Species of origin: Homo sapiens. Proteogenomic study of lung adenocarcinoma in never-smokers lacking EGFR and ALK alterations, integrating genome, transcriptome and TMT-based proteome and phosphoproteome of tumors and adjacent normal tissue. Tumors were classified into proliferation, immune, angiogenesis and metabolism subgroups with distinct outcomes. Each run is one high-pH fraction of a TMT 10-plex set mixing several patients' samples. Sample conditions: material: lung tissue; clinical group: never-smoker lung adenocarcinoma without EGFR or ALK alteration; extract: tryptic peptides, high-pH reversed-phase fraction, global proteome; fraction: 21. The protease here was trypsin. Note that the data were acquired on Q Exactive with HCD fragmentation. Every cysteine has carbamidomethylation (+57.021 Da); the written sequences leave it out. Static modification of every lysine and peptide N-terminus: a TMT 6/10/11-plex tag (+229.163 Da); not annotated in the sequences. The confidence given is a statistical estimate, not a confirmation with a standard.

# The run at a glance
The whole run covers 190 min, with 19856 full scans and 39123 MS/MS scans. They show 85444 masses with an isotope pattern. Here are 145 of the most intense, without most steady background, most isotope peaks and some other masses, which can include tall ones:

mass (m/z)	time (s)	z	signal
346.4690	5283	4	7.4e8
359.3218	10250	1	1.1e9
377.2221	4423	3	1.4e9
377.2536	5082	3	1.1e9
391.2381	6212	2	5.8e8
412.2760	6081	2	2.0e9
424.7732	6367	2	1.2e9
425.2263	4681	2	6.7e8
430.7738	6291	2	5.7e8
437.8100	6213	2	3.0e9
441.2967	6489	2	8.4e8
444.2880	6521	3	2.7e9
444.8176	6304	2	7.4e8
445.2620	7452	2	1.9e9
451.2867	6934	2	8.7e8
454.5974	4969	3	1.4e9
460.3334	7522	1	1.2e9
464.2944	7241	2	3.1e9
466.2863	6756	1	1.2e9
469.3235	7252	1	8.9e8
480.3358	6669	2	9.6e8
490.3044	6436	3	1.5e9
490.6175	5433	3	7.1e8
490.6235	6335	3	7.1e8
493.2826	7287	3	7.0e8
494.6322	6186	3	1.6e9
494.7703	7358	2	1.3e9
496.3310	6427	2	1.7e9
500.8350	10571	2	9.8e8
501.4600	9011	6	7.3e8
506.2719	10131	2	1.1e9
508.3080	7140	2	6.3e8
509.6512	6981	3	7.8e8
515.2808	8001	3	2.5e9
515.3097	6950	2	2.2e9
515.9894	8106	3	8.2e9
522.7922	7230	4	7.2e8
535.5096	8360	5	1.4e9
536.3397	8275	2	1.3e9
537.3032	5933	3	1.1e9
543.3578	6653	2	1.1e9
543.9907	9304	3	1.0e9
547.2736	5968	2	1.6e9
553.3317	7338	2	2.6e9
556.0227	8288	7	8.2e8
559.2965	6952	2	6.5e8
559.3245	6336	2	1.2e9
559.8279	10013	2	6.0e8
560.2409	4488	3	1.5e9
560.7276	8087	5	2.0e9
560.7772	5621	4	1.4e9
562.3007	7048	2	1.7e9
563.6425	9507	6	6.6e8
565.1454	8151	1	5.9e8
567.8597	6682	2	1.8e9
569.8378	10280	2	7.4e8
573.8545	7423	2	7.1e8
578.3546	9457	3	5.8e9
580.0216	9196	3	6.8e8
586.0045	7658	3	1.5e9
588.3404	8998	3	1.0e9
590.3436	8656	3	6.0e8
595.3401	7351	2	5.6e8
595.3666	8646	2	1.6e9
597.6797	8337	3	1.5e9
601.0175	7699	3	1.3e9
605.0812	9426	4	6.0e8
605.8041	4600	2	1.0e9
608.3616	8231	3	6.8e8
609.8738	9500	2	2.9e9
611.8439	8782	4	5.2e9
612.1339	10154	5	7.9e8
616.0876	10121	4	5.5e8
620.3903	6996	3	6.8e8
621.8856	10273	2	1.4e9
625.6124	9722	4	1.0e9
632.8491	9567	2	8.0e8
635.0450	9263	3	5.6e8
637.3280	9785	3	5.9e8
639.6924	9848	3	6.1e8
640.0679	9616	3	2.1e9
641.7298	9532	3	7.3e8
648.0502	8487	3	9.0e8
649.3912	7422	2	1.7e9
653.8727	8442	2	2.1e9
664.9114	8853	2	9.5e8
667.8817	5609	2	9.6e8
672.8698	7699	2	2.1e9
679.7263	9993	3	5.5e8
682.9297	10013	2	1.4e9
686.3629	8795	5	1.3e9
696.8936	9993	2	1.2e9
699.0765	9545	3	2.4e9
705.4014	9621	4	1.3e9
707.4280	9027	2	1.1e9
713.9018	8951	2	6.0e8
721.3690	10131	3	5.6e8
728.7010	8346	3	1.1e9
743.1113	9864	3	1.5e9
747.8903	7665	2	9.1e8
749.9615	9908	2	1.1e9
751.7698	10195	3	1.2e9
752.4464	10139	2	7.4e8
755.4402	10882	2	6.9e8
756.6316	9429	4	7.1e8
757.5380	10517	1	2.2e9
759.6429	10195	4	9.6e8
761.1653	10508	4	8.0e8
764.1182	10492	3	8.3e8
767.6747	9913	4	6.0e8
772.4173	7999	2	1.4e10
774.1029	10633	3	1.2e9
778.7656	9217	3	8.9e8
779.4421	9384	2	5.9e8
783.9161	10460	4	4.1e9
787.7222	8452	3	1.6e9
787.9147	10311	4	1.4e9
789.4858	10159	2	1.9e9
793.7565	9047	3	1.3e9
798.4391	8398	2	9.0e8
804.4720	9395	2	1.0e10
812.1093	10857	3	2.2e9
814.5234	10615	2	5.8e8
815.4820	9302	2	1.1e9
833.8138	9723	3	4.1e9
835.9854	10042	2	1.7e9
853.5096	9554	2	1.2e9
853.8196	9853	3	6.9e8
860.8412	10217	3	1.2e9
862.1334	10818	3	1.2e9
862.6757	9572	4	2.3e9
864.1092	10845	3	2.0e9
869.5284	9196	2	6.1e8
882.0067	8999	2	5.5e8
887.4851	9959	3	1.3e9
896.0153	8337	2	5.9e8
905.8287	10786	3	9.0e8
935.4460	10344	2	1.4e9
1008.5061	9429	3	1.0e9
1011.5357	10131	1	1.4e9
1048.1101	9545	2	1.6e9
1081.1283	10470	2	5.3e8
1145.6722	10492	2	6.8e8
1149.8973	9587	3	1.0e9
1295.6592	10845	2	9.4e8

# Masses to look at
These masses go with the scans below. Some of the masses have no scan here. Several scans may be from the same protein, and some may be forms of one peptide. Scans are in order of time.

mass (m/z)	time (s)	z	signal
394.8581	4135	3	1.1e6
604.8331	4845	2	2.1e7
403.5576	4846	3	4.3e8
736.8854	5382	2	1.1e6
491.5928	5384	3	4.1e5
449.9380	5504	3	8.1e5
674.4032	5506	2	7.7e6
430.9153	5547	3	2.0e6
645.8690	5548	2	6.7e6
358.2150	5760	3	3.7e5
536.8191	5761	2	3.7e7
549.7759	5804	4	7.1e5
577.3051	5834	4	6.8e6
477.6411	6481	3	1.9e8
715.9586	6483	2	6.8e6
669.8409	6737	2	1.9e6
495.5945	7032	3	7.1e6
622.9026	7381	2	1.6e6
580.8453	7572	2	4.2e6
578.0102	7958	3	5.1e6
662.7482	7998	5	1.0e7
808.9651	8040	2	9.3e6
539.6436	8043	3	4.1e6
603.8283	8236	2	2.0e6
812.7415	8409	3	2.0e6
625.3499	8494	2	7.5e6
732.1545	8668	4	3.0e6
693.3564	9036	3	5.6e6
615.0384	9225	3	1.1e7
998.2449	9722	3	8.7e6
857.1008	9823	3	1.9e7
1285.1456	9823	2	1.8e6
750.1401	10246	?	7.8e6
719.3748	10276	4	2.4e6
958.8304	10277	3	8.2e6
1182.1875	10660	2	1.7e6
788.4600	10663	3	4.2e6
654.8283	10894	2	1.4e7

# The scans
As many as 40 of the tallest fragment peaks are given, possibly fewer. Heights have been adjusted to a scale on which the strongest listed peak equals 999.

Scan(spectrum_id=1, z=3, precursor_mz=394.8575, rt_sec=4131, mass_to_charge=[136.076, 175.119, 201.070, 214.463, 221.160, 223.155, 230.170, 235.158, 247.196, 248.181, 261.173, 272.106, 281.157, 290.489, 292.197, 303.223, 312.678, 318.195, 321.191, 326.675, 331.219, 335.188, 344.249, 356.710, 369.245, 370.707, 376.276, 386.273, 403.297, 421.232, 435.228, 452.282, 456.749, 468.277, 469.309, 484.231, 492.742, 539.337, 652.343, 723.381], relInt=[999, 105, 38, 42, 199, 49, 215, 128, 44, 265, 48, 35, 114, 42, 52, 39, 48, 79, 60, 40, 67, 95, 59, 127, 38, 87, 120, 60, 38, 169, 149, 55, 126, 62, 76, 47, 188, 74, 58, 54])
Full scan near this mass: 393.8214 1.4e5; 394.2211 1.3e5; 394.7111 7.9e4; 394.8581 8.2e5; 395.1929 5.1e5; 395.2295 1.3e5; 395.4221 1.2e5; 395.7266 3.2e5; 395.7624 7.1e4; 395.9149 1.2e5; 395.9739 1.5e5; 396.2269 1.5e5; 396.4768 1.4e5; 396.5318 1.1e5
Top hit: not identified

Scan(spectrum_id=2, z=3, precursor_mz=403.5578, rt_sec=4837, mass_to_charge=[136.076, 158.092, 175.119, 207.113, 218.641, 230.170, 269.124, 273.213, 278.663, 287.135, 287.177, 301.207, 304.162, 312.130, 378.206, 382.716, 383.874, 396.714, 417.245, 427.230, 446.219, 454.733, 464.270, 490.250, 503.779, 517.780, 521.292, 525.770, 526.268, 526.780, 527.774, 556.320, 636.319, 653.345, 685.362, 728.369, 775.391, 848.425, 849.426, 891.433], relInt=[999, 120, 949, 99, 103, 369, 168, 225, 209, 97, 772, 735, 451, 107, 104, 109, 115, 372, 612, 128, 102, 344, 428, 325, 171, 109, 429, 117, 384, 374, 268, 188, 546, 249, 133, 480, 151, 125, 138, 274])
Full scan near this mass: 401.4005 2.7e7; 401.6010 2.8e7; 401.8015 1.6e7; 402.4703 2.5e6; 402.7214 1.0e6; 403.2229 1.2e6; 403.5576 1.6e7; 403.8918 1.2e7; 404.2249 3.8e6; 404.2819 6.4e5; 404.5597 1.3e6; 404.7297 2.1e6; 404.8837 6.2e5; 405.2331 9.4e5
Top hit: AYGDRIER [99%]
What each peak is: 136.076 Imm-Y; 158.092 y1-NH3; 175.119 y1; 230.170 whole tag; 273.213 a1; 278.663 y4-NH3(2+); 287.135 y2-NH3; 287.177 y4(2+); 301.207 b1; 304.162 y2; 396.714 b5(2+); 417.245 y3; 446.219 y7-NH3(2+); 454.733 y7(2+); 464.270 b2; 517.780 b7(2+); 521.292 b3; 556.320 y4-NH3; 636.319 b4; 728.369 y6-NH3; 775.391 b5-NH3; 891.433 y7-NH3

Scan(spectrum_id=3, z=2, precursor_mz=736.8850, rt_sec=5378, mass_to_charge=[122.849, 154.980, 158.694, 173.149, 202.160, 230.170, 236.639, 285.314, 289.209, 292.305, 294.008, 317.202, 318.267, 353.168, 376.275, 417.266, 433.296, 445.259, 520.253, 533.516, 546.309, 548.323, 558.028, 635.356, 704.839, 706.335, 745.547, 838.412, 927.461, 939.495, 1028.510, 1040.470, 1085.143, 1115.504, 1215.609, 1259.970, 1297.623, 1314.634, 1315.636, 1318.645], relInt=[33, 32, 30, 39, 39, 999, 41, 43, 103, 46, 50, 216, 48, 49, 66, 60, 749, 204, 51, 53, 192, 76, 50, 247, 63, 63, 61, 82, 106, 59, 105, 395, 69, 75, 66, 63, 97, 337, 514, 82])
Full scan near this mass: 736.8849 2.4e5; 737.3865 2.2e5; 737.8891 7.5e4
Top hit: SQTYESDGK [99%]
What each peak is: 230.170 whole tag; 289.209 a1; 317.202 b1; 376.275 y1; 417.266 a2; 433.296 y2; 445.259 b2; 546.309 b3; 548.323 y3; 635.356 y4; 838.412 b5; 927.461 y6; 1028.510 y7; 1040.470 b7

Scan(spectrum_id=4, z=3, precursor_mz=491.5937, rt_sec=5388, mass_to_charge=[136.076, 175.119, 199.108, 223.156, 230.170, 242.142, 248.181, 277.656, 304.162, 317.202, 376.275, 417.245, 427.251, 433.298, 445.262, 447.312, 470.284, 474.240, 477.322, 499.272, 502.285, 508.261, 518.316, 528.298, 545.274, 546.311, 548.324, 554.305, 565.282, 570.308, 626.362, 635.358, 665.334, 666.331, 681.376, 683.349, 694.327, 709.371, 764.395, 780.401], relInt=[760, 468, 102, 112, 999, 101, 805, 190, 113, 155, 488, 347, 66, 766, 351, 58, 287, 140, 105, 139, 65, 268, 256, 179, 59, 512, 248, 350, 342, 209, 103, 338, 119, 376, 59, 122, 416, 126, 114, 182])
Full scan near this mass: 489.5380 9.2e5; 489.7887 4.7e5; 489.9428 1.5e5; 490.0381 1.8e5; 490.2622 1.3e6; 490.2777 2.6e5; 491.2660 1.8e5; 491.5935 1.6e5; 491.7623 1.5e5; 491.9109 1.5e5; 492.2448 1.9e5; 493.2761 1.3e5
The same neutral mass as scan 3, in a different charge state and at about the same time. Recurring here: scan 3's b1, b2, b3, y1, y2, y3 and y4.
Top hit: SQTYESDGK [99%]
What each peak is: 136.076 Imm-Y; 230.170 whole tag; 317.202 b1; 376.275 y1; 427.251 b2-H2O; 433.298 y2; 445.262 b2; 518.316 a3; 528.298 b3-H2O; 546.311 b3; 548.324 y3; 635.358 y4; 681.376 a4; 709.371 b4; 764.395 y5

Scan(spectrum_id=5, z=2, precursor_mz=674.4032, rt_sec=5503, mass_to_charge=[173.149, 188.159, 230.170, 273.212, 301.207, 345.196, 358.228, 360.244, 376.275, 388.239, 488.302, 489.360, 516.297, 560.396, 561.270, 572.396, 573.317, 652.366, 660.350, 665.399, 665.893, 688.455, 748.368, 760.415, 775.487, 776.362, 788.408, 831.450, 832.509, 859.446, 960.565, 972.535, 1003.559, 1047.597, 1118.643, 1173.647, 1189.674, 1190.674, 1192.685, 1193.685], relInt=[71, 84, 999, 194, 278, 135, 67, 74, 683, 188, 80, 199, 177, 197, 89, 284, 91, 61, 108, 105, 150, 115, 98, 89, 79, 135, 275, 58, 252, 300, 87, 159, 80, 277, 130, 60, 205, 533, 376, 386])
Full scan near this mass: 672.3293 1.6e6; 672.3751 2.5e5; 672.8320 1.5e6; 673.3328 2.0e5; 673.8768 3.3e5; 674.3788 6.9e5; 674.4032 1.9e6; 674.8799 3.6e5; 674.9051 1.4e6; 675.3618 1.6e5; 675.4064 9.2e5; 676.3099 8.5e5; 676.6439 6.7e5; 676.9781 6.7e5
Top hit: ASQGSQALK [99%]
What each peak is: 230.170 whole tag; 273.212 a1; 301.207 b1; 360.244 a2; 376.275 y1; 388.239 b2; 488.302 a3; 489.360 y2; 516.297 b3; 560.396 y3; 573.317 b4; 660.350 b5; 665.399 precursor-H2O(2+); 665.893 precursor-NH3(2+); 688.455 y4; 760.415 a6; 775.487 y5; 788.408 b6; 831.450 a7; 832.509 y6; 859.446 b7; 960.565 y7; 972.535 b8; 1047.597 y8

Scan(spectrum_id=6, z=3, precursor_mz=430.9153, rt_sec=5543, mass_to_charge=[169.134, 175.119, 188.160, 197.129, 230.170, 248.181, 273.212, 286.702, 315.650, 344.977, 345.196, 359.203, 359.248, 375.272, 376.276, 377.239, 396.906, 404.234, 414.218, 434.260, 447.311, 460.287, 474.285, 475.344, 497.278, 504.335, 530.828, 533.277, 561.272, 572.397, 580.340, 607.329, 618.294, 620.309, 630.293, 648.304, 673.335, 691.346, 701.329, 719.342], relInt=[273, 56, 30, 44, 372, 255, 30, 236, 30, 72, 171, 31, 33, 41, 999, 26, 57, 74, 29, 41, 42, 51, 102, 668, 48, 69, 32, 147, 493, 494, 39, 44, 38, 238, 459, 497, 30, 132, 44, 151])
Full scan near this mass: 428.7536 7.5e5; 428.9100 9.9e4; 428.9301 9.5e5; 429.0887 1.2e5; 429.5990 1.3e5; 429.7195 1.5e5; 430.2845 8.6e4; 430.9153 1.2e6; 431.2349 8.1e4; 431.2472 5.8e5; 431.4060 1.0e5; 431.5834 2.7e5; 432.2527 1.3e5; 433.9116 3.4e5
Top hit: DSESAPVK [99%]
What each peak is: 169.134 PV-CO internal; 197.129 PV internal; 230.170 whole tag; 286.702 y3(2+); 345.196 b1; 359.248 y1-NH3; 376.276 y1; 404.234 a2; 414.218 b2-H2O; 475.344 y2; 533.277 a3; 561.272 b3; 572.397 y3; 620.309 a4; 630.293 b4-H2O; 648.304 b4; 691.346 a5; 701.329 b5-H2O; 719.342 b5

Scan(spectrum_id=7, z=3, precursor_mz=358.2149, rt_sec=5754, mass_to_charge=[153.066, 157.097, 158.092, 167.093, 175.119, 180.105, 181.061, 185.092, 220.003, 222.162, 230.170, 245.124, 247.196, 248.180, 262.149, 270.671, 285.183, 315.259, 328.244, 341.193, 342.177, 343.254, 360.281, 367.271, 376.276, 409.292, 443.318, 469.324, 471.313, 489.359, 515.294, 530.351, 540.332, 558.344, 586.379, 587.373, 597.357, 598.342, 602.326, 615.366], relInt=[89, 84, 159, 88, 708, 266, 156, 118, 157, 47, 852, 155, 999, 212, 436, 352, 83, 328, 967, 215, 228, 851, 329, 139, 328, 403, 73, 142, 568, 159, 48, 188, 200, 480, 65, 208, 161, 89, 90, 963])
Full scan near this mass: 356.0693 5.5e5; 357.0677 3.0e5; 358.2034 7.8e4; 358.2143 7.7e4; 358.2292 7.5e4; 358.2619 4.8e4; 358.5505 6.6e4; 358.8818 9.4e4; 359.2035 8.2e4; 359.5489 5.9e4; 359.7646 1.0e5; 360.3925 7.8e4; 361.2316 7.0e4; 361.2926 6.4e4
Top hit: LQSGVPSR [99%]
What each peak is: 157.097 GV internal; 158.092 y1-NH3; 175.119 y1; 180.105 y3(2+); 185.092 PS internal; 230.170 whole tag; 245.124 y2-NH3; 262.149 y2; 315.259 a1; 341.193 y3-H2O; 342.177 y3-NH3; 343.254 b1; 443.318 a2; 471.313 b2; 515.294 y5; 530.351 a3; 540.332 b3-H2O; 558.344 b3; 587.373 a4; 597.357 b4-H2O; 598.342 b4-NH3; 602.326 y6; 615.366 b4

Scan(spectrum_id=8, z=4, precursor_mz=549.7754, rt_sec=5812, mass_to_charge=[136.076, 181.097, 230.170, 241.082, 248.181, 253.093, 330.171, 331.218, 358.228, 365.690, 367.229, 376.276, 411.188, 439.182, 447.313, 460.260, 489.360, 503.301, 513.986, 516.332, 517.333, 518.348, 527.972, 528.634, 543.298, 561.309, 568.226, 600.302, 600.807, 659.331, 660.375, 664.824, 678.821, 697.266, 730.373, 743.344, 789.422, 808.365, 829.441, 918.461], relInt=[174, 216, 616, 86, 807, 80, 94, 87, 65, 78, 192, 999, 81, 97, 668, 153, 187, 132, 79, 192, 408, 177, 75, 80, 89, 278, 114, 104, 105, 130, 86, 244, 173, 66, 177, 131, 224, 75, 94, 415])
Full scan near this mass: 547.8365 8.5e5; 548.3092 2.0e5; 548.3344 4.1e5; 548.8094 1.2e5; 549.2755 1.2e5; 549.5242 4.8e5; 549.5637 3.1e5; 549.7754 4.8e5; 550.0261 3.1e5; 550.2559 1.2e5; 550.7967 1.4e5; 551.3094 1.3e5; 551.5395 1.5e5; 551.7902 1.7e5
Top hit: TETVEEPM(+15.99)EEEEAAK [90%]
What each peak is: 230.170 whole tag; 331.218 b1; 376.276 y1; 447.313 y2; 460.260 b2; 518.348 y3; 543.298 b3-H2O; 561.309 b3; 660.375 b4; 789.422 b5; 918.461 b6

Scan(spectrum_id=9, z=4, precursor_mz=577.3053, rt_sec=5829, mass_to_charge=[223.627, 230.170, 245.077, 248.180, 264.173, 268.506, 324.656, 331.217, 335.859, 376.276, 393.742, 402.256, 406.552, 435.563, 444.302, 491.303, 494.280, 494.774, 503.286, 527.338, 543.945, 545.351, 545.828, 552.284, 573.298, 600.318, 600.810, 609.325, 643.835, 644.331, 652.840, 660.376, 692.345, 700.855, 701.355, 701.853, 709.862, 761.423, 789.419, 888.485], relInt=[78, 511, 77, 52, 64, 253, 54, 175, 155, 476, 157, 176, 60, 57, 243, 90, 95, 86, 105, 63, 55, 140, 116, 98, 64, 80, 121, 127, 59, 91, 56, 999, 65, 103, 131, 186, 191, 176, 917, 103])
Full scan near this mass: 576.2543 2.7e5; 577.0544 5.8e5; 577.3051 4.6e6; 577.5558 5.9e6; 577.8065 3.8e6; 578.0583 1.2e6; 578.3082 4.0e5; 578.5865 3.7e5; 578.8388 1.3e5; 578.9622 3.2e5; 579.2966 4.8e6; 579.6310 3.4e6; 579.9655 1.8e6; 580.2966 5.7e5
Top hit: TLTDEVNSPDSDRRDK [99%]
What each peak is: 230.170 whole tag; 245.077 DE internal; 268.506 y4(3+); 331.217 b1; 335.859 y6(3+); 376.276 y1; 393.742 y4-NH3(2+); 402.256 y4(2+); 406.552 y8(3+); 435.563 y9(3+); 444.302 b2; 491.303 y2; 494.280 y6-H2O(2+); 494.774 y6-NH3(2+); 503.286 y6(2+); 527.338 b3-H2O; 545.351 b3; 552.284 y7-NH3(2+); 600.318 y8-H2O(2+); 600.810 y8-NH3(2+); 609.325 y8(2+); 643.835 y9-H2O(2+); 644.331 y9-NH3(2+); 652.840 y9(2+); 660.376 b4; 700.855 y10-H2O(2+); 701.355 y10-NH3(2+); 701.853 y10-NH3(2+)+i; 709.862 y10(2+); 761.423 a5; 789.419 b5; 888.485 b6

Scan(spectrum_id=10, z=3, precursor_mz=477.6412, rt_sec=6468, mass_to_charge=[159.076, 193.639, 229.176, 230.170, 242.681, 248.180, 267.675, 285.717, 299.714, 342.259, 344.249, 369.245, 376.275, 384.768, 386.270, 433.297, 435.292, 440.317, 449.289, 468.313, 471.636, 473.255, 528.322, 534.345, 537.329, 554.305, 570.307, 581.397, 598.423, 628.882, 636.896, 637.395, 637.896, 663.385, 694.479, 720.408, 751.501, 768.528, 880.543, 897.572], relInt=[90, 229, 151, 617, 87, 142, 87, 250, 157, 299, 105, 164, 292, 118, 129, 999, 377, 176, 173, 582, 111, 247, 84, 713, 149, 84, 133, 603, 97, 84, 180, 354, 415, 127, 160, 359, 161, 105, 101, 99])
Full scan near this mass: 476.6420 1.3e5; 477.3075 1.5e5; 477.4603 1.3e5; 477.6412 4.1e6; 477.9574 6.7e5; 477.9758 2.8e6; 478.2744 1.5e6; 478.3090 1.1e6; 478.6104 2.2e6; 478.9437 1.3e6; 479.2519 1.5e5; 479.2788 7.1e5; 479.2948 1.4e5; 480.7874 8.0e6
Top hit: RVLLGETGK [99%]
What each peak is: 159.076 TG internal; 193.639 b1(2+); 230.170 whole tag; 267.675 y3(2+); 299.714 b3(2+); 376.275 y1; 384.768 b5(2+); 386.270 b1; 433.297 y2; 449.289 b6(2+); 468.313 b2-NH3; 471.636 precursor-H2O(3+); 528.322 b8(2+); 534.345 y3; 581.397 b3-NH3; 598.423 b3; 663.385 y4; 694.479 b4-NH3; 720.408 y5; 751.501 b5-NH3; 768.528 b5; 880.543 b6-NH3; 897.572 b6

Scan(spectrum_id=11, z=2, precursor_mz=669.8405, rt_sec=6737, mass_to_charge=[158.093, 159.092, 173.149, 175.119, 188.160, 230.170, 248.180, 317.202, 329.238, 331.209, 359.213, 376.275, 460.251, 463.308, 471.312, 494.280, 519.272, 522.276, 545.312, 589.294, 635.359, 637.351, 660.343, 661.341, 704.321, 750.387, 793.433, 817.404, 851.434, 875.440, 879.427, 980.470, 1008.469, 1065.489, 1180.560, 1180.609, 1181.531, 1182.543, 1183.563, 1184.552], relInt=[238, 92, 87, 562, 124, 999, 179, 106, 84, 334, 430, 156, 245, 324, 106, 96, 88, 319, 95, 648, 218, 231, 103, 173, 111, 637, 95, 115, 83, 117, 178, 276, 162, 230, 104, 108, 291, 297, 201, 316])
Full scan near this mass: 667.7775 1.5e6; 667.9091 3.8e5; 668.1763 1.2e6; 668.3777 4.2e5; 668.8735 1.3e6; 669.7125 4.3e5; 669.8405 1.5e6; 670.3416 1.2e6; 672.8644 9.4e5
Top hit: EYIDEEGVR [99%]
What each peak is: 158.093 y1-NH3; 175.119 y1; 230.170 whole tag; 331.209 y3; 359.213 b1; 460.251 y4; 494.280 a2; 522.276 b2; 589.294 y5; 635.359 b3; 704.321 y6; 750.387 b4; 817.404 y7; 851.434 a5; 879.427 b5; 980.470 y8; 1008.469 b6; 1065.489 b7

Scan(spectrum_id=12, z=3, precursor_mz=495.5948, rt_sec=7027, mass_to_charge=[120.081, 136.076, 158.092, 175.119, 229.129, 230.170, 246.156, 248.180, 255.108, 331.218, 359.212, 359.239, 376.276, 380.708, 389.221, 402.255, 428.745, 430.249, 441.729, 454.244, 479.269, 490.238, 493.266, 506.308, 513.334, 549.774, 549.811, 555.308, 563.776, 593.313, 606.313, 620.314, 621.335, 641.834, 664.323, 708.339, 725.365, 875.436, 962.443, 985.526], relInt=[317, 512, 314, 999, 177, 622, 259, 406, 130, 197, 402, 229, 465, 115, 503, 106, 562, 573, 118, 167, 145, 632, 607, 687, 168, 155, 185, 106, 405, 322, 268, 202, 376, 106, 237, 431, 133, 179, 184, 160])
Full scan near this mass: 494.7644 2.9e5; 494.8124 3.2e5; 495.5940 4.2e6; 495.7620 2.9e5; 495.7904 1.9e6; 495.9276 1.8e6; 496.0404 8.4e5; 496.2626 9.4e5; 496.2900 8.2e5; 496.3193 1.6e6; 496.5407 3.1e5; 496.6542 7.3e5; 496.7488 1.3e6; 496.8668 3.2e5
Top hit: EAYDRDFLAR [99%]
What each peak is: 120.081 Imm-F; 136.076 Imm-Y; 158.092 y1-NH3; 175.119 y1; 229.129 y2-NH3; 230.170 whole tag; 246.156 y2; 331.218 a1; 359.212 b1; 359.239 y3; 380.708 y6-NH3(2+); 389.221 y6(2+); 402.255 a2; 430.249 b2; 490.238 b6(2+); 506.308 y4; 563.776 b7(2+); 593.313 b3; 620.314 b8(2+); 621.335 y5; 708.339 b4; 875.436 y7-NH3; 962.443 b6-NH3

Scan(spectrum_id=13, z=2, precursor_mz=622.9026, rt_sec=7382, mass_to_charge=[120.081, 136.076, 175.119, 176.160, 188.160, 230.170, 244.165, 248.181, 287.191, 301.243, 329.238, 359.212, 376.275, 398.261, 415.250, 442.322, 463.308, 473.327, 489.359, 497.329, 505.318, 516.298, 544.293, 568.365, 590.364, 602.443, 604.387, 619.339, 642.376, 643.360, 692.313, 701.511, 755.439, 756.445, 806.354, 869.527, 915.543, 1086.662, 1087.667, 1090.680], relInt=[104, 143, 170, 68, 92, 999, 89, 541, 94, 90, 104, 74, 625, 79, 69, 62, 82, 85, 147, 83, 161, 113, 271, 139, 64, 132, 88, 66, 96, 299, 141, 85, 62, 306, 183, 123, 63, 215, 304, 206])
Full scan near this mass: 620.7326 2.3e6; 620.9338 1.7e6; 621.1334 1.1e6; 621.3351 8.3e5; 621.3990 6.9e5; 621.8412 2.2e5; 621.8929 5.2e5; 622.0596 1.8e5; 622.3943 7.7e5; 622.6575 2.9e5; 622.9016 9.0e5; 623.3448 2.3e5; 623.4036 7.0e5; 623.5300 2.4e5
Top hit: GQEVLIK [99%]
What each peak is: 230.170 whole tag; 287.191 b1; 376.275 y1; 415.250 b2; 489.359 y2; 516.298 a3; 544.293 b3; 602.443 y3; 643.360 b4; 701.511 y4; 756.445 b5; 869.527 b6

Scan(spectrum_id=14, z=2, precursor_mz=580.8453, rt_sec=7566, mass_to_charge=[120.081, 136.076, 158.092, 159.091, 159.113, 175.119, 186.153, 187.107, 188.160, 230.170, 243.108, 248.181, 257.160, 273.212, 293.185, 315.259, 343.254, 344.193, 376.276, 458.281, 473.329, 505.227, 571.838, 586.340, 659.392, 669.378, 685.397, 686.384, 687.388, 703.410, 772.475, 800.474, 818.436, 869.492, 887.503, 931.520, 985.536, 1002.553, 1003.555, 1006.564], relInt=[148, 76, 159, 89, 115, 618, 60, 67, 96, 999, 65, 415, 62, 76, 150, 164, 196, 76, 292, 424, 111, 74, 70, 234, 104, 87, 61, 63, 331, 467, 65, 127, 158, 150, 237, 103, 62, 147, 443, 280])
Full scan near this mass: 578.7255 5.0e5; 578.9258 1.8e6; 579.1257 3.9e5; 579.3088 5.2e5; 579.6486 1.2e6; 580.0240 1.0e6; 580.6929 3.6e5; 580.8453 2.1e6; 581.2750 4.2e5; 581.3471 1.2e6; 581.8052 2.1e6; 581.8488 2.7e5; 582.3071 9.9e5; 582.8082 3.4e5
Top hit: LDQTLSVR [99%]
What each peak is: 158.092 y1-NH3; 159.113 SV-CO internal; 175.119 y1; 187.107 SV internal; 230.170 whole tag; 257.160 y2-NH3; 315.259 a1; 343.254 b1; 344.193 y3-NH3; 458.281 b2; 571.838 precursor-H2O(2+); 586.340 b3; 659.392 a4; 669.378 b4-H2O; 685.397 y6-H2O; 686.384 y6-NH3; 687.388 b4; 703.410 y6; 772.475 a5; 800.474 b5; 818.436 y7; 869.492 b6-H2O; 887.503 b6

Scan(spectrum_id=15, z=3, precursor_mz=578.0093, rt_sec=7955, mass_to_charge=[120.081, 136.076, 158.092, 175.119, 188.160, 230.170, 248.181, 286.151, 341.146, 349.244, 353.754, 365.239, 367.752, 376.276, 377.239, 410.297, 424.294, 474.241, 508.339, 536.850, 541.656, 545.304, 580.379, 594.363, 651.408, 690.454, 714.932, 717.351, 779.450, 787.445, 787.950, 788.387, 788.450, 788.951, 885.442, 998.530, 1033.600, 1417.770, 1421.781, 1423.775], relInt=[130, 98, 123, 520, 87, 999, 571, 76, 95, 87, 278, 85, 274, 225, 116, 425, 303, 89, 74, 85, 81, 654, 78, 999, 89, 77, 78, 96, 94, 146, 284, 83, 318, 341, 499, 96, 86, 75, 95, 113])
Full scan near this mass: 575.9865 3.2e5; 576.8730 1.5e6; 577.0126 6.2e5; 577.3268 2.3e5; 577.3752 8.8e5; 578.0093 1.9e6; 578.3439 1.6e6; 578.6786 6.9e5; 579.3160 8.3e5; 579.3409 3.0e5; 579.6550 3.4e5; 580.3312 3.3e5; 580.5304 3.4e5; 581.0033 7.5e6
Top hit: FKLPAGDLQER [99%]
What each peak is: 120.081 Imm-F; 158.092 y1-NH3; 175.119 y1; 230.170 whole tag; 286.151 y2-H2O; 341.146 PAGD internal; 349.244 a1; 367.752 b2(2+); 377.239 b1; 424.294 b3(2+); 508.339 b5(2+); 536.850 b6(2+); 545.304 y4; 594.363 b7(2+); 714.932 b9(2+); 717.351 y6; 779.450 b10(2+); 788.387 y7; 885.442 y8; 998.530 y9

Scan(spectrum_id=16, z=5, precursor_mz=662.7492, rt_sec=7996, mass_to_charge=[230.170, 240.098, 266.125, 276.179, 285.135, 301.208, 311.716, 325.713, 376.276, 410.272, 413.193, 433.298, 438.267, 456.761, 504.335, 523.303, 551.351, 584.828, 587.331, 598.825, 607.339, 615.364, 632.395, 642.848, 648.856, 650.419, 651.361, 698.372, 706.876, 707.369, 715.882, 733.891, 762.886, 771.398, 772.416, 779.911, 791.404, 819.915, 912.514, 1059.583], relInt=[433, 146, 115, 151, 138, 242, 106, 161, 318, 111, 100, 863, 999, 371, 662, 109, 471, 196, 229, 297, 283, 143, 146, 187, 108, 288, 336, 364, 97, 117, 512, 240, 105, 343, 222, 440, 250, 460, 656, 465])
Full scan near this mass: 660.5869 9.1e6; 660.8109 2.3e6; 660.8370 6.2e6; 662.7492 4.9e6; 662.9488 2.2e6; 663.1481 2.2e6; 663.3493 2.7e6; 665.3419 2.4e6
Top hit: AHIVFDFHQAADGIQEQQRQEQAGK [99%]
What each peak is: 230.170 whole tag; 266.125 HQ internal; 276.179 b3(2+); 285.135 FH internal; 301.208 b1; 325.713 b4(2+); 376.276 y1; 410.272 a2; 413.193 FHQ internal; 433.298 y2; 438.267 b2; 456.761 b6(2+); 504.335 y3; 523.303 y7(2+); 551.351 b3; 587.331 y8(2+); 598.825 b8(2+); 615.364 y4-NH3; 632.395 y4; 642.848 y9-NH3(2+); 650.419 b4; 651.361 y9(2+); 698.372 b10(2+); 706.876 y10-H2O(2+); 707.369 y10-NH3(2+); 715.882 y10(2+); 733.891 b11(2+); 771.398 y11-NH3(2+); 779.911 y11(2+); 791.404 b12(2+); 819.915 b13(2+); 912.514 b6; 1059.583 b7

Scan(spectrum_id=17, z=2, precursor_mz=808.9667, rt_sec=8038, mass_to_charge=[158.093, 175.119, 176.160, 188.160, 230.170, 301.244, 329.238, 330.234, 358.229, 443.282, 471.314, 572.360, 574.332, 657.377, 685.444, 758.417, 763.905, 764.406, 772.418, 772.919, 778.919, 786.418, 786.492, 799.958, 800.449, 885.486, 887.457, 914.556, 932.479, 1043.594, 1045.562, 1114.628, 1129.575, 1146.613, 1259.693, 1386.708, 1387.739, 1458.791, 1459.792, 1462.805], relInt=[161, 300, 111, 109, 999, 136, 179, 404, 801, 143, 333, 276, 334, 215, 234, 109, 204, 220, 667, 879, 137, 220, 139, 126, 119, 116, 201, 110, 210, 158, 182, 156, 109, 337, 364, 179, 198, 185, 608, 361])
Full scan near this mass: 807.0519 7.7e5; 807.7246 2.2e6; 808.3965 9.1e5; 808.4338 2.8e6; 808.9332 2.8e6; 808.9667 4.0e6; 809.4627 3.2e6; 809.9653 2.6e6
Top hit: QLTLTQEALQSR [90%]
What each peak is: 158.093 y1-NH3; 175.119 y1; 230.170 whole tag; 330.234 a1; 358.229 b1; 471.314 b2; 572.360 b3; 574.332 y5; 685.444 b4; 786.492 b5; 799.958 precursor-H2O(2+); 800.449 precursor-NH3(2+); 914.556 b6; 932.479 y8; 1043.594 b7; 1045.562 y9; 1114.628 b8; 1129.575 y10-NH3; 1146.613 y10; 1259.693 y11

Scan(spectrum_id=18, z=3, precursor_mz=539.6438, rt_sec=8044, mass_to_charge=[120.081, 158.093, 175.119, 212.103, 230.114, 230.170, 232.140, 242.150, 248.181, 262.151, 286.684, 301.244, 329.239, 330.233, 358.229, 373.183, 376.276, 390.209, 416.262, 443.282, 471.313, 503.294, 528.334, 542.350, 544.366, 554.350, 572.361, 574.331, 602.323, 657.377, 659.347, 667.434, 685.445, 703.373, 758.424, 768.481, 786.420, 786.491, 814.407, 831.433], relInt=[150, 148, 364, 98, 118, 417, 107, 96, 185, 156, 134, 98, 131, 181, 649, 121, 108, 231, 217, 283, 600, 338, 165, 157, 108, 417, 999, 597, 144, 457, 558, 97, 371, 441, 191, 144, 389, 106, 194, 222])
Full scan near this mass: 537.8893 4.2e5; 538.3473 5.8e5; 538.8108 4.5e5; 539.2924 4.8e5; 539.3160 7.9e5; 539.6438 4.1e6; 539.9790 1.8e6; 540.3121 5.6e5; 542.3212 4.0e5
Same neutral mass as scan 17, in a different charge state and at about the same time. Shared peaks include that scan's b1, b2, b3, b4, b5, y1 and y5.
Top hit: QLTLTQEALQSR [99%]
What each peak is: 158.093 y1-NH3; 175.119 y1; 212.103 TQ-H2O internal; 230.114 TQ internal; 230.170 whole tag; 242.150 LQ internal; 262.151 y2; 330.233 a1; 358.229 b1; 373.183 y3-NH3; 390.209 y3; 471.313 b2; 503.294 y4; 544.366 a3; 554.350 b3-H2O; 572.361 b3; 574.331 y5; 667.434 b4-H2O; 685.445 b4; 703.373 y6; 768.481 b5-H2O; 786.491 b5; 814.407 y7-NH3; 831.433 y7

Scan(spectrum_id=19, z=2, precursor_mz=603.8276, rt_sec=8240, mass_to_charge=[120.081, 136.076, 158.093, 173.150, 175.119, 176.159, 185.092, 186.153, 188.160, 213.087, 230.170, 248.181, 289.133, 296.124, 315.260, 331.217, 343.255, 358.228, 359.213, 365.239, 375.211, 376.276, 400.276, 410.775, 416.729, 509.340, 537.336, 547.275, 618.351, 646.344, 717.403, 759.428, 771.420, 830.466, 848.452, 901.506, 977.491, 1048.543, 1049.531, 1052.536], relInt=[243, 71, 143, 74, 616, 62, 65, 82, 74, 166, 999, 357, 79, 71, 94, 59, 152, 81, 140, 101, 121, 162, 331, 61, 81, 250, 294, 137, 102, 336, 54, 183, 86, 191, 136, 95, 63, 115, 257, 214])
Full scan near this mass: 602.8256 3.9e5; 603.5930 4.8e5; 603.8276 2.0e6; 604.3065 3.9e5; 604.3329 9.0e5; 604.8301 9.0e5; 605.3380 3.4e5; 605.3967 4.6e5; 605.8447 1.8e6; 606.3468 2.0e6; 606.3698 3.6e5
Top hit: EMGVIAAMR [99%]
What each peak is: 158.093 y1-NH3; 175.119 y1; 230.170 whole tag; 289.133 y2-NH3; 331.217 a1; 359.213 b1; 547.275 b3; 618.351 a4; 646.344 b4; 717.403 y7; 759.428 b5; 830.466 b6; 848.452 y8; 901.506 b7

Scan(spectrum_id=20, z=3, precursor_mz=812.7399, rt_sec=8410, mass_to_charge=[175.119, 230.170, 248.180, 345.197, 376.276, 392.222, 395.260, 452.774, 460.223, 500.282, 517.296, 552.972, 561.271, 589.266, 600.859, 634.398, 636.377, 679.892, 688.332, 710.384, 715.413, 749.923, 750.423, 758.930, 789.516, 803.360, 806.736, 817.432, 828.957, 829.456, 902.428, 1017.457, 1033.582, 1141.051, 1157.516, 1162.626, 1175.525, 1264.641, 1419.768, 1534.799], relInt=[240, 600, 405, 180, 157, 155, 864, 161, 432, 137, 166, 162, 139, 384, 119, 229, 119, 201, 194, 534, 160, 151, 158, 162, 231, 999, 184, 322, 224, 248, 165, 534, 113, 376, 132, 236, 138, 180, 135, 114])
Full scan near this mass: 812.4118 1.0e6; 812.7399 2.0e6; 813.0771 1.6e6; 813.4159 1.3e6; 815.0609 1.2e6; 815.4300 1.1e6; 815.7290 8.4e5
Top hit: DDEVDVDGTVEEDLGKSR [99%]
What each peak is: 175.119 y1; 230.170 whole tag; 345.197 b1; 395.260 y5(2+); 452.774 y6(2+); 460.223 b2; 517.296 y7(2+); 561.271 a3; 589.266 b3; 688.332 b4; 710.384 y11(2+); 789.516 y5; 803.360 b5; 806.736 precursor-H2O(3+); 817.432 y13(2+); 902.428 b6; 1017.457 b7; 1033.582 y7; 1157.516 b9-H2O; 1162.626 y8; 1175.525 b9; 1419.768 y11; 1534.799 y12

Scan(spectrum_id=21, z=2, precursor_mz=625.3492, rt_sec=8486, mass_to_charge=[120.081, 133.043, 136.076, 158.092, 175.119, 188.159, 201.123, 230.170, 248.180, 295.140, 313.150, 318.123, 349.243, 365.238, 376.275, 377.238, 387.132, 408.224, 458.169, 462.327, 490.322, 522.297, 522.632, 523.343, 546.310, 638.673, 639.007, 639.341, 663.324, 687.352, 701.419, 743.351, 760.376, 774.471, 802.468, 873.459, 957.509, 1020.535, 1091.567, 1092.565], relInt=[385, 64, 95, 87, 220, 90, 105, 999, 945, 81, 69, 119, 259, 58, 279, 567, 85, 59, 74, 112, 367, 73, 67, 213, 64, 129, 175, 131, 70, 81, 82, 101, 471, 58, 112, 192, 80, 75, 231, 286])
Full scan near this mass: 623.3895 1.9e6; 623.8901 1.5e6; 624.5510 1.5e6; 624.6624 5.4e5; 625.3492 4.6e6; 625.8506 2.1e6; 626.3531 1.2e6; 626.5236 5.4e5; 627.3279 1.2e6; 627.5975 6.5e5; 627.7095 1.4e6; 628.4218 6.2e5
Top hit: FLPGGTLCR [99%]
What each peak is: 120.081 Imm-F; 133.043 Imm-C(cam); 158.092 y1-NH3; 175.119 y1; 230.170 whole tag; 295.140 y5-NH3(2+); 313.150 PGGT internal; 318.123 y2-NH3; 349.243 a1; 377.238 b1; 462.327 a2; 490.322 b2; 663.324 y6; 701.419 b5; 743.351 y7-NH3; 760.376 y7; 774.471 a6; 802.468 b6; 873.459 y8

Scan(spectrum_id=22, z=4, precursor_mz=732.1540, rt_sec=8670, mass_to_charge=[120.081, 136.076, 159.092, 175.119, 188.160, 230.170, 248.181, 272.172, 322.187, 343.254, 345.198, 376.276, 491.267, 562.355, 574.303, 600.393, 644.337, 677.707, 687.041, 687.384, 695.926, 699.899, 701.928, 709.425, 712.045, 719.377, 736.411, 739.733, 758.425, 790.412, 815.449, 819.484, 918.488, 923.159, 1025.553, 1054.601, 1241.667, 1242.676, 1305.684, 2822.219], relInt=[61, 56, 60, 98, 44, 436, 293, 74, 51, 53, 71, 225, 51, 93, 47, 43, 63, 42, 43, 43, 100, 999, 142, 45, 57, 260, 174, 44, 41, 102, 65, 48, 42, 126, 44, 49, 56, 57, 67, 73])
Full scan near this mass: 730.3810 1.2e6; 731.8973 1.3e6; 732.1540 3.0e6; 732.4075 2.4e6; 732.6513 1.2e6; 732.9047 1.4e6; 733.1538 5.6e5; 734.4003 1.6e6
Top hit: SSSLDALGPTRKEEEASFWK [90%]
What each peak is: 120.081 Imm-F; 159.092 Imm-W; 230.170 whole tag; 376.276 y1; 491.267 b3; 562.355 y2; 687.041 b15(3+); 709.425 y3; 719.377 b5; 736.411 y15(3+); 739.733 b17(3+); 790.412 b6

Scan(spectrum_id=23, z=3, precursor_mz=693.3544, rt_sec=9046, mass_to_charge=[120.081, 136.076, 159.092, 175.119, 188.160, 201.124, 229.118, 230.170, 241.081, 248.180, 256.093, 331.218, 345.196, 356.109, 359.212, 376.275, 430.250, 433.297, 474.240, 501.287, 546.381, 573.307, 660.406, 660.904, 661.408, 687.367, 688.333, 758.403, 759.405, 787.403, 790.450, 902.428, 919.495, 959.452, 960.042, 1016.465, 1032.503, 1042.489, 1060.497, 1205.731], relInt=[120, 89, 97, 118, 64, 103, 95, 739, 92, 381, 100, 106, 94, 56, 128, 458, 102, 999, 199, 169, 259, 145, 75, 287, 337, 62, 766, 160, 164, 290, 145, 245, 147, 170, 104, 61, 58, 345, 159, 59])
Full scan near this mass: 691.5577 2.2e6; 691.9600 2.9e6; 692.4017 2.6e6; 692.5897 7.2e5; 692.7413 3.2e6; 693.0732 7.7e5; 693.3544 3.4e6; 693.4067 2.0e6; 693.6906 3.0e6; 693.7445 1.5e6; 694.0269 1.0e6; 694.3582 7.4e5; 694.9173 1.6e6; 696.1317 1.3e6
Top hit: DEVDVDGTVEEDLGK [99%]
What each peak is: 201.124 TV internal; 229.118 EV internal; 230.170 whole tag; 345.196 b1; 376.275 y1; 433.297 y2; 474.240 b2; 546.381 y3; 573.307 b3; 661.408 y4; 688.333 b4; 759.405 a5; 787.403 b5; 790.450 y5; 902.428 b6; 919.495 y6; 959.452 b7; 1032.503 a8; 1042.489 b8-H2O; 1060.497 b8

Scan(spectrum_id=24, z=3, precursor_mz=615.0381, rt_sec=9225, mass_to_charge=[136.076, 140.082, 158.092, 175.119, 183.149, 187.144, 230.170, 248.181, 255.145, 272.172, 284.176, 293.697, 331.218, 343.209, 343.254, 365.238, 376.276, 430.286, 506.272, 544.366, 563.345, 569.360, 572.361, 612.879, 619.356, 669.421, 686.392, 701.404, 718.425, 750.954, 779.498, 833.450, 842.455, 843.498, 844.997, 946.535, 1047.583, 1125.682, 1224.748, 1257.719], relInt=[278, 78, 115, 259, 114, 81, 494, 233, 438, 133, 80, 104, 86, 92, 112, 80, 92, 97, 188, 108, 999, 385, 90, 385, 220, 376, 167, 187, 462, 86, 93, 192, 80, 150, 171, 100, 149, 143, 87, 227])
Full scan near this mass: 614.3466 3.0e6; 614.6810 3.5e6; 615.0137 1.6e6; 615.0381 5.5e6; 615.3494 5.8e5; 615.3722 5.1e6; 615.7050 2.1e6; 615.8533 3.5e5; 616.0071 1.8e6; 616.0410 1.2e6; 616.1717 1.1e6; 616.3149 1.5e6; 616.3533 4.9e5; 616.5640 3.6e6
Top hit: LSRPITLDVLYAPR [99%]
What each peak is: 136.076 Imm-Y; 158.092 y1-NH3; 175.119 y1; 230.170 whole tag; 255.145 y2-NH3; 272.172 y2; 293.697 b3(2+); 343.209 y3; 343.254 b1; 430.286 b2; 506.272 y4; 563.345 b8(2+); 569.360 b3-NH3; 612.879 b9(2+); 619.356 y5; 669.421 b10(2+); 701.404 y6-NH3; 718.425 y6; 750.954 b11(2+); 779.498 b5-NH3; 833.450 y7; 946.535 y8; 1047.583 y9; 1125.682 b8; 1224.748 b9; 1257.719 y11

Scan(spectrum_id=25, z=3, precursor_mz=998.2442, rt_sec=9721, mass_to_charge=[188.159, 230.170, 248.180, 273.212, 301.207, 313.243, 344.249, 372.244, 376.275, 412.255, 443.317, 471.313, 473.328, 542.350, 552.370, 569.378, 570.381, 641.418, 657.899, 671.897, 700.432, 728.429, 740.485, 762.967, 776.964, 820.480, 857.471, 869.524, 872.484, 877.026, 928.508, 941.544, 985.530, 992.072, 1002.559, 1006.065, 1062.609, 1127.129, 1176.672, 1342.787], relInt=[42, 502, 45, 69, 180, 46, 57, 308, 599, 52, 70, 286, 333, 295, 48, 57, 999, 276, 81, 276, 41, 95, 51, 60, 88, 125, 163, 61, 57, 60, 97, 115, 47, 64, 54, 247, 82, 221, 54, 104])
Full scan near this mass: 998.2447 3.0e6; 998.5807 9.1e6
Top hit: AAVAWEAGKPLSIEEIEVAPPK [99%]
What each peak is: 230.170 whole tag; 273.212 a1; 301.207 b1; 344.249 a2; 372.244 b2; 376.275 y1; 443.317 a3; 471.313 b3; 473.328 y2; 542.350 b4; 552.370 y3-H2O; 570.381 y3; 641.418 y4; 671.897 b9(2+); 700.432 a5; 728.429 b5; 740.485 y5; 776.964 b11(2+); 820.480 b12(2+); 857.471 b6; 869.524 y6; 877.026 b13(2+); 928.508 b7; 941.544 b14(2+); 985.530 b8; 1006.065 b15(2+); 1062.609 b16(2+); 1127.129 b17(2+); 1176.672 b18(2+); 1342.787 b9

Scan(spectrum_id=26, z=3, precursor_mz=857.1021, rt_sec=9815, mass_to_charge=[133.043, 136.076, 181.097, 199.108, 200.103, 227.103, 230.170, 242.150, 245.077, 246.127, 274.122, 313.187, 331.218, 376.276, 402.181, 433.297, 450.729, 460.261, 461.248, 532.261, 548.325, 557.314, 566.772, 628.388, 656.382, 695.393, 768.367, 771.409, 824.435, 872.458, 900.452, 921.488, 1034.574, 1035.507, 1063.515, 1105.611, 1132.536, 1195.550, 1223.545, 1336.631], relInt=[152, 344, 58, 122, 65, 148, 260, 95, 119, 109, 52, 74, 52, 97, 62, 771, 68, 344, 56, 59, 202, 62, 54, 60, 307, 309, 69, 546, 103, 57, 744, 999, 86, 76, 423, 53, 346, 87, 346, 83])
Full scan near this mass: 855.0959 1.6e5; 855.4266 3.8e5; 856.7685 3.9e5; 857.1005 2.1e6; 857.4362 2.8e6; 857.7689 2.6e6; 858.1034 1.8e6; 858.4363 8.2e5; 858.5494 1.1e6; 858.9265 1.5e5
Top hit: TEPVDEYCIQALPEFDGK [99%]
What each peak is: 133.043 Imm-C(cam); 136.076 Imm-Y; 199.108 EP-CO internal; 200.103 QA internal; 227.103 EP internal; 230.170 whole tag; 242.150 IQ internal; 245.077 DE internal; 246.127 CI-CO internal; 274.122 CI internal; 313.187 IQA internal; 331.218 b1; 376.276 y1; 402.181 CIQ internal; 433.297 y2; 460.261 b2; 461.248 y6(2+); 548.325 y3; 557.314 b3; 628.388 a4; 656.382 b4; 695.393 y4; 771.409 b5; 824.435 y5; 872.458 a6; 900.452 b6; 921.488 y6; 1034.574 y7; 1063.515 b7; 1105.611 y8; 1195.550 a8; 1223.545 b8; 1336.631 b9

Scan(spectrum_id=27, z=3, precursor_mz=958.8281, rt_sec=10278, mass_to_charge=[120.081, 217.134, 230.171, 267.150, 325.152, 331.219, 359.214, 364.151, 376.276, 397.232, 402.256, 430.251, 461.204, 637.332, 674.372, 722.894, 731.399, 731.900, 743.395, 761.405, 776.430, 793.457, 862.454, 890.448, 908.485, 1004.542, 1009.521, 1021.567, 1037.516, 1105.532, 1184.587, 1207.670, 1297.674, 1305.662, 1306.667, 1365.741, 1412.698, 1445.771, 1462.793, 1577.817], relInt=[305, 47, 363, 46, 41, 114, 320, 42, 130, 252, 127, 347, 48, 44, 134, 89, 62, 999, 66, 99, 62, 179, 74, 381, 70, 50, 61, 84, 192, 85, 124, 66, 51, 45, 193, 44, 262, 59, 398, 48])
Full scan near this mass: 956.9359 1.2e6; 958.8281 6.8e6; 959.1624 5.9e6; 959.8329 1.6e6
Top hit: EAPFSEFFLDPGTSVLDTCRK [99%]
What each peak is: 120.081 Imm-F; 230.171 whole tag; 331.219 a1; 359.214 b1; 364.151 FSE internal; 376.276 y1; 397.232 y4(2+); 402.256 a2; 430.251 b2; 461.204 PFSE internal; 674.372 b4; 722.894 y11-H2O(2+); 731.900 y11(2+); 743.395 b5-H2O; 761.405 b5; 776.430 y4-NH3; 793.457 y4; 862.454 a6; 890.448 b6; 908.485 y5; 1004.542 y6-NH3; 1009.521 a7; 1021.567 y6; 1037.516 b7; 1184.587 b8; 1207.670 y8; 1297.674 b9; 1365.741 y10; 1412.698 b10; 1445.771 y11-NH3; 1462.793 y11; 1577.817 y12

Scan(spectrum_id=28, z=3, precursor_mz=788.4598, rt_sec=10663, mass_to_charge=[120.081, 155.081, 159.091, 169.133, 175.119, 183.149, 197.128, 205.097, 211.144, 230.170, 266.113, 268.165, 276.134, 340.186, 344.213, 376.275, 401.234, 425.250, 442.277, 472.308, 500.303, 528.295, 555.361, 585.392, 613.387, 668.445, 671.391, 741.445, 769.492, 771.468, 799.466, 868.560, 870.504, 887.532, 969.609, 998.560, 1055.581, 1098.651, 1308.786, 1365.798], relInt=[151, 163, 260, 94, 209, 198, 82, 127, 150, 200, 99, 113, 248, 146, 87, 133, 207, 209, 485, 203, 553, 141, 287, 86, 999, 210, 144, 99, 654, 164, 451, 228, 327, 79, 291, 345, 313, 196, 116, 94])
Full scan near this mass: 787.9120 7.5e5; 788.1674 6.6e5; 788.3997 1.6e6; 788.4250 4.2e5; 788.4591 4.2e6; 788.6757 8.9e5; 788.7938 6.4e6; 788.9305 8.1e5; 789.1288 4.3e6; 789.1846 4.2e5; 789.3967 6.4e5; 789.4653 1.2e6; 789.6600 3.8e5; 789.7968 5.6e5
Top hit: NGVLWAQGPLETVTLLPVAR [99%]
What each peak is: 155.081 GP internal; 159.091 Imm-W; 169.133 PV-CO internal; 175.119 y1; 183.149 PL-CO internal; 197.128 PV internal; 211.144 PL internal; 230.170 whole tag; 268.165 GPL internal; 340.186 PLE internal; 344.213 b1; 401.234 b2; 425.250 y4-NH3; 442.277 y4; 472.308 a3; 500.303 b3; 555.361 y5; 585.392 a4; 613.387 b4; 668.445 y6; 769.492 y7; 771.468 a5; 799.466 b5; 868.560 y8; 870.504 b6; 969.609 y9; 998.560 b7; 1055.581 b8; 1098.651 y10; 1308.786 y12; 1365.798 y13

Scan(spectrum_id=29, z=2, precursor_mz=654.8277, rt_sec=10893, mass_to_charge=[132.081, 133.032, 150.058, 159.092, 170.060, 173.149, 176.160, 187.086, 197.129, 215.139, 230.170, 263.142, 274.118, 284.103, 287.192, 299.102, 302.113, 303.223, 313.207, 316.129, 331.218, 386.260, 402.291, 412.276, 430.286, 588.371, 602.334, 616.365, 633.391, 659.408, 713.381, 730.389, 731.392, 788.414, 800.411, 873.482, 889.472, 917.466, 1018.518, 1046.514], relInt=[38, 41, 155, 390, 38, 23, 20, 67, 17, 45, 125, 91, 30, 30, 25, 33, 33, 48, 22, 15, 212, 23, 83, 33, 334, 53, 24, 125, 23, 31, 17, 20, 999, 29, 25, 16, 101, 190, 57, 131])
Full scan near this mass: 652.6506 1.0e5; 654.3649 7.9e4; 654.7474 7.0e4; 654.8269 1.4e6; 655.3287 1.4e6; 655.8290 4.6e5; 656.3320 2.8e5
Top hit: TVWDWELM [99%]
What each peak is: 150.058 y1; 159.092 Imm-W; 230.170 whole tag; 263.142 y2; 274.118 WD-CO internal; 302.113 WD internal; 303.223 a1; 316.129 WE internal; 331.218 b1; 402.291 a2; 412.276 b2-H2O; 430.286 b2; 588.371 a3; 616.365 b3; 713.381 b4-H2O; 731.392 b4; 889.472 a5; 917.466 b5; 1018.518 a6; 1046.514 b6

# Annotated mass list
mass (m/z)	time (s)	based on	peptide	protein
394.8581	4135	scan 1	not assigned	-
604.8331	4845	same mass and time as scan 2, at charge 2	AYGDRIER	HSP90B1
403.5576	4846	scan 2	AYGDRIER	HSP90B1
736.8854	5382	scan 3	SQTYESDGK	ADAM9
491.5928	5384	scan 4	SQTYESDGK	ADAM9
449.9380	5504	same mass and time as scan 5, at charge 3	ASQGSQALK	C1orf198
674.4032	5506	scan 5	ASQGSQALK	C1orf198
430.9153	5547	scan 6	DSESAPVK	SMARCC2
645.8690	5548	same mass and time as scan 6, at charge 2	DSESAPVK	SMARCC2
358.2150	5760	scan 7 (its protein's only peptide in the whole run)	LQSGVPSR	IGKV1-17 (or a close relative) (rests on one peptide)
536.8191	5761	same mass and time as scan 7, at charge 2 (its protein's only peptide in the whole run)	LQSGVPSR	IGKV1-17 (or a close relative) (rests on one peptide)
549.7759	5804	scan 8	TETVEEPM(+15.99)EEEEAAK	HSP90B1
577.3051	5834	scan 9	TLTDEVNSPDSDRRDK	SMARCC2
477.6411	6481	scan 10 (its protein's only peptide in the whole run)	RVLLGETGK	RPS11 (rests on one peptide)
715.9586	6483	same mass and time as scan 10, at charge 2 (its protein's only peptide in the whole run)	RVLLGETGK	RPS11 (rests on one peptide)
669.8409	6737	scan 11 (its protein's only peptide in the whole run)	EYIDEEGVR	SAP130 (rests on one peptide)
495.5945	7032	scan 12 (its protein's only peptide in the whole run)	EAYDRDFLAR	MGAT1 (rests on one peptide)
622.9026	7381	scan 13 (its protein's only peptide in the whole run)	GQEVLIK	ACAD11 (rests on one peptide)
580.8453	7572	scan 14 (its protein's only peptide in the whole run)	LDQTLSVR	GHDC (rests on one peptide)
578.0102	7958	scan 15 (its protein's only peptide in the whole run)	FKLPAGDLQER	STX10 (rests on one peptide)
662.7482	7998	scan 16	AHIVFDFHQAADGIQEQQRQEQAGK	ADSS2
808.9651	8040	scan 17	QLTLTQEALQSR	GOLGA3
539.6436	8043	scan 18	QLTLTQEALQSR	GOLGA3
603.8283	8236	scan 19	EMGVIAAMR	CSDE1
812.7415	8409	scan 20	DDEVDVDGTVEEDLGKSR	HSP90B1
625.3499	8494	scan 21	FLPGGTLCR	ADAM9
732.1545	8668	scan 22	SSSLDALGPTRKEEEASFWK	C1orf198
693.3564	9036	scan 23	DEVDVDGTVEEDLGK	HSP90B1
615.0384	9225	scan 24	LSRPITLDVLYAPR	SIGLEC1
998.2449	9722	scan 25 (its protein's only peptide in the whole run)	AAVAWEAGKPLSIEEIEVAPPK	ADH5 (rests on one peptide)
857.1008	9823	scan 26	TEPVDEYCIQALPEFDGK	HSP90B1
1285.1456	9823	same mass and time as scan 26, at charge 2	TEPVDEYCIQALPEFDGK	HSP90B1
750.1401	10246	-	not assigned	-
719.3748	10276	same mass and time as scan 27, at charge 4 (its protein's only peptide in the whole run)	EAPFSEFFLDPGTSVLDTCRK	YARS2 (rests on one peptide)
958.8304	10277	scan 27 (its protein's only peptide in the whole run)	EAPFSEFFLDPGTSVLDTCRK	YARS2 (rests on one peptide)
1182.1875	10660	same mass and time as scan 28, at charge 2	NGVLWAQGPLETVTLLPVAR	SIGLEC1
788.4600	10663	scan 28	NGVLWAQGPLETVTLLPVAR	SIGLEC1
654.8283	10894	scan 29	TVWDWELM	HSP90B1

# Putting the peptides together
- Scans 2, 8, 20, 23, 26 and 29: 6 peptides of Endoplasmin (HSP90B1, P14625). These scans cover residues 22-39, 286-300, 329-336, 569-586 and 734-741 of its 803 residues.
- Scans 3, 4 and 21: 2 peptides of Disintegrin and metalloproteinase domain-containing protein 9 (ADAM9, Q13443). These scans cover residues 466-474 and 733-741 of its 819 residues.
- Scans 5 and 22: 2 peptides of Uncharacterized protein C1orf198 (C1orf198, Q9H425). These scans cover residues 158-166 and 173-192 of its 327 residues.
- Scans 6 and 9: 2 peptides of SWI/SNF complex subunit SMARCC2 (SMARCC2, Q8TAQ2). These scans cover residues 276-291 and 366-373 of its 1214 residues.
- Scans 24 and 28: 2 peptides of Sialoadhesin (SIGLEC1, Q9BZZ2). These scans cover residues 747-766 and 1160-1173 of its 1709 residues.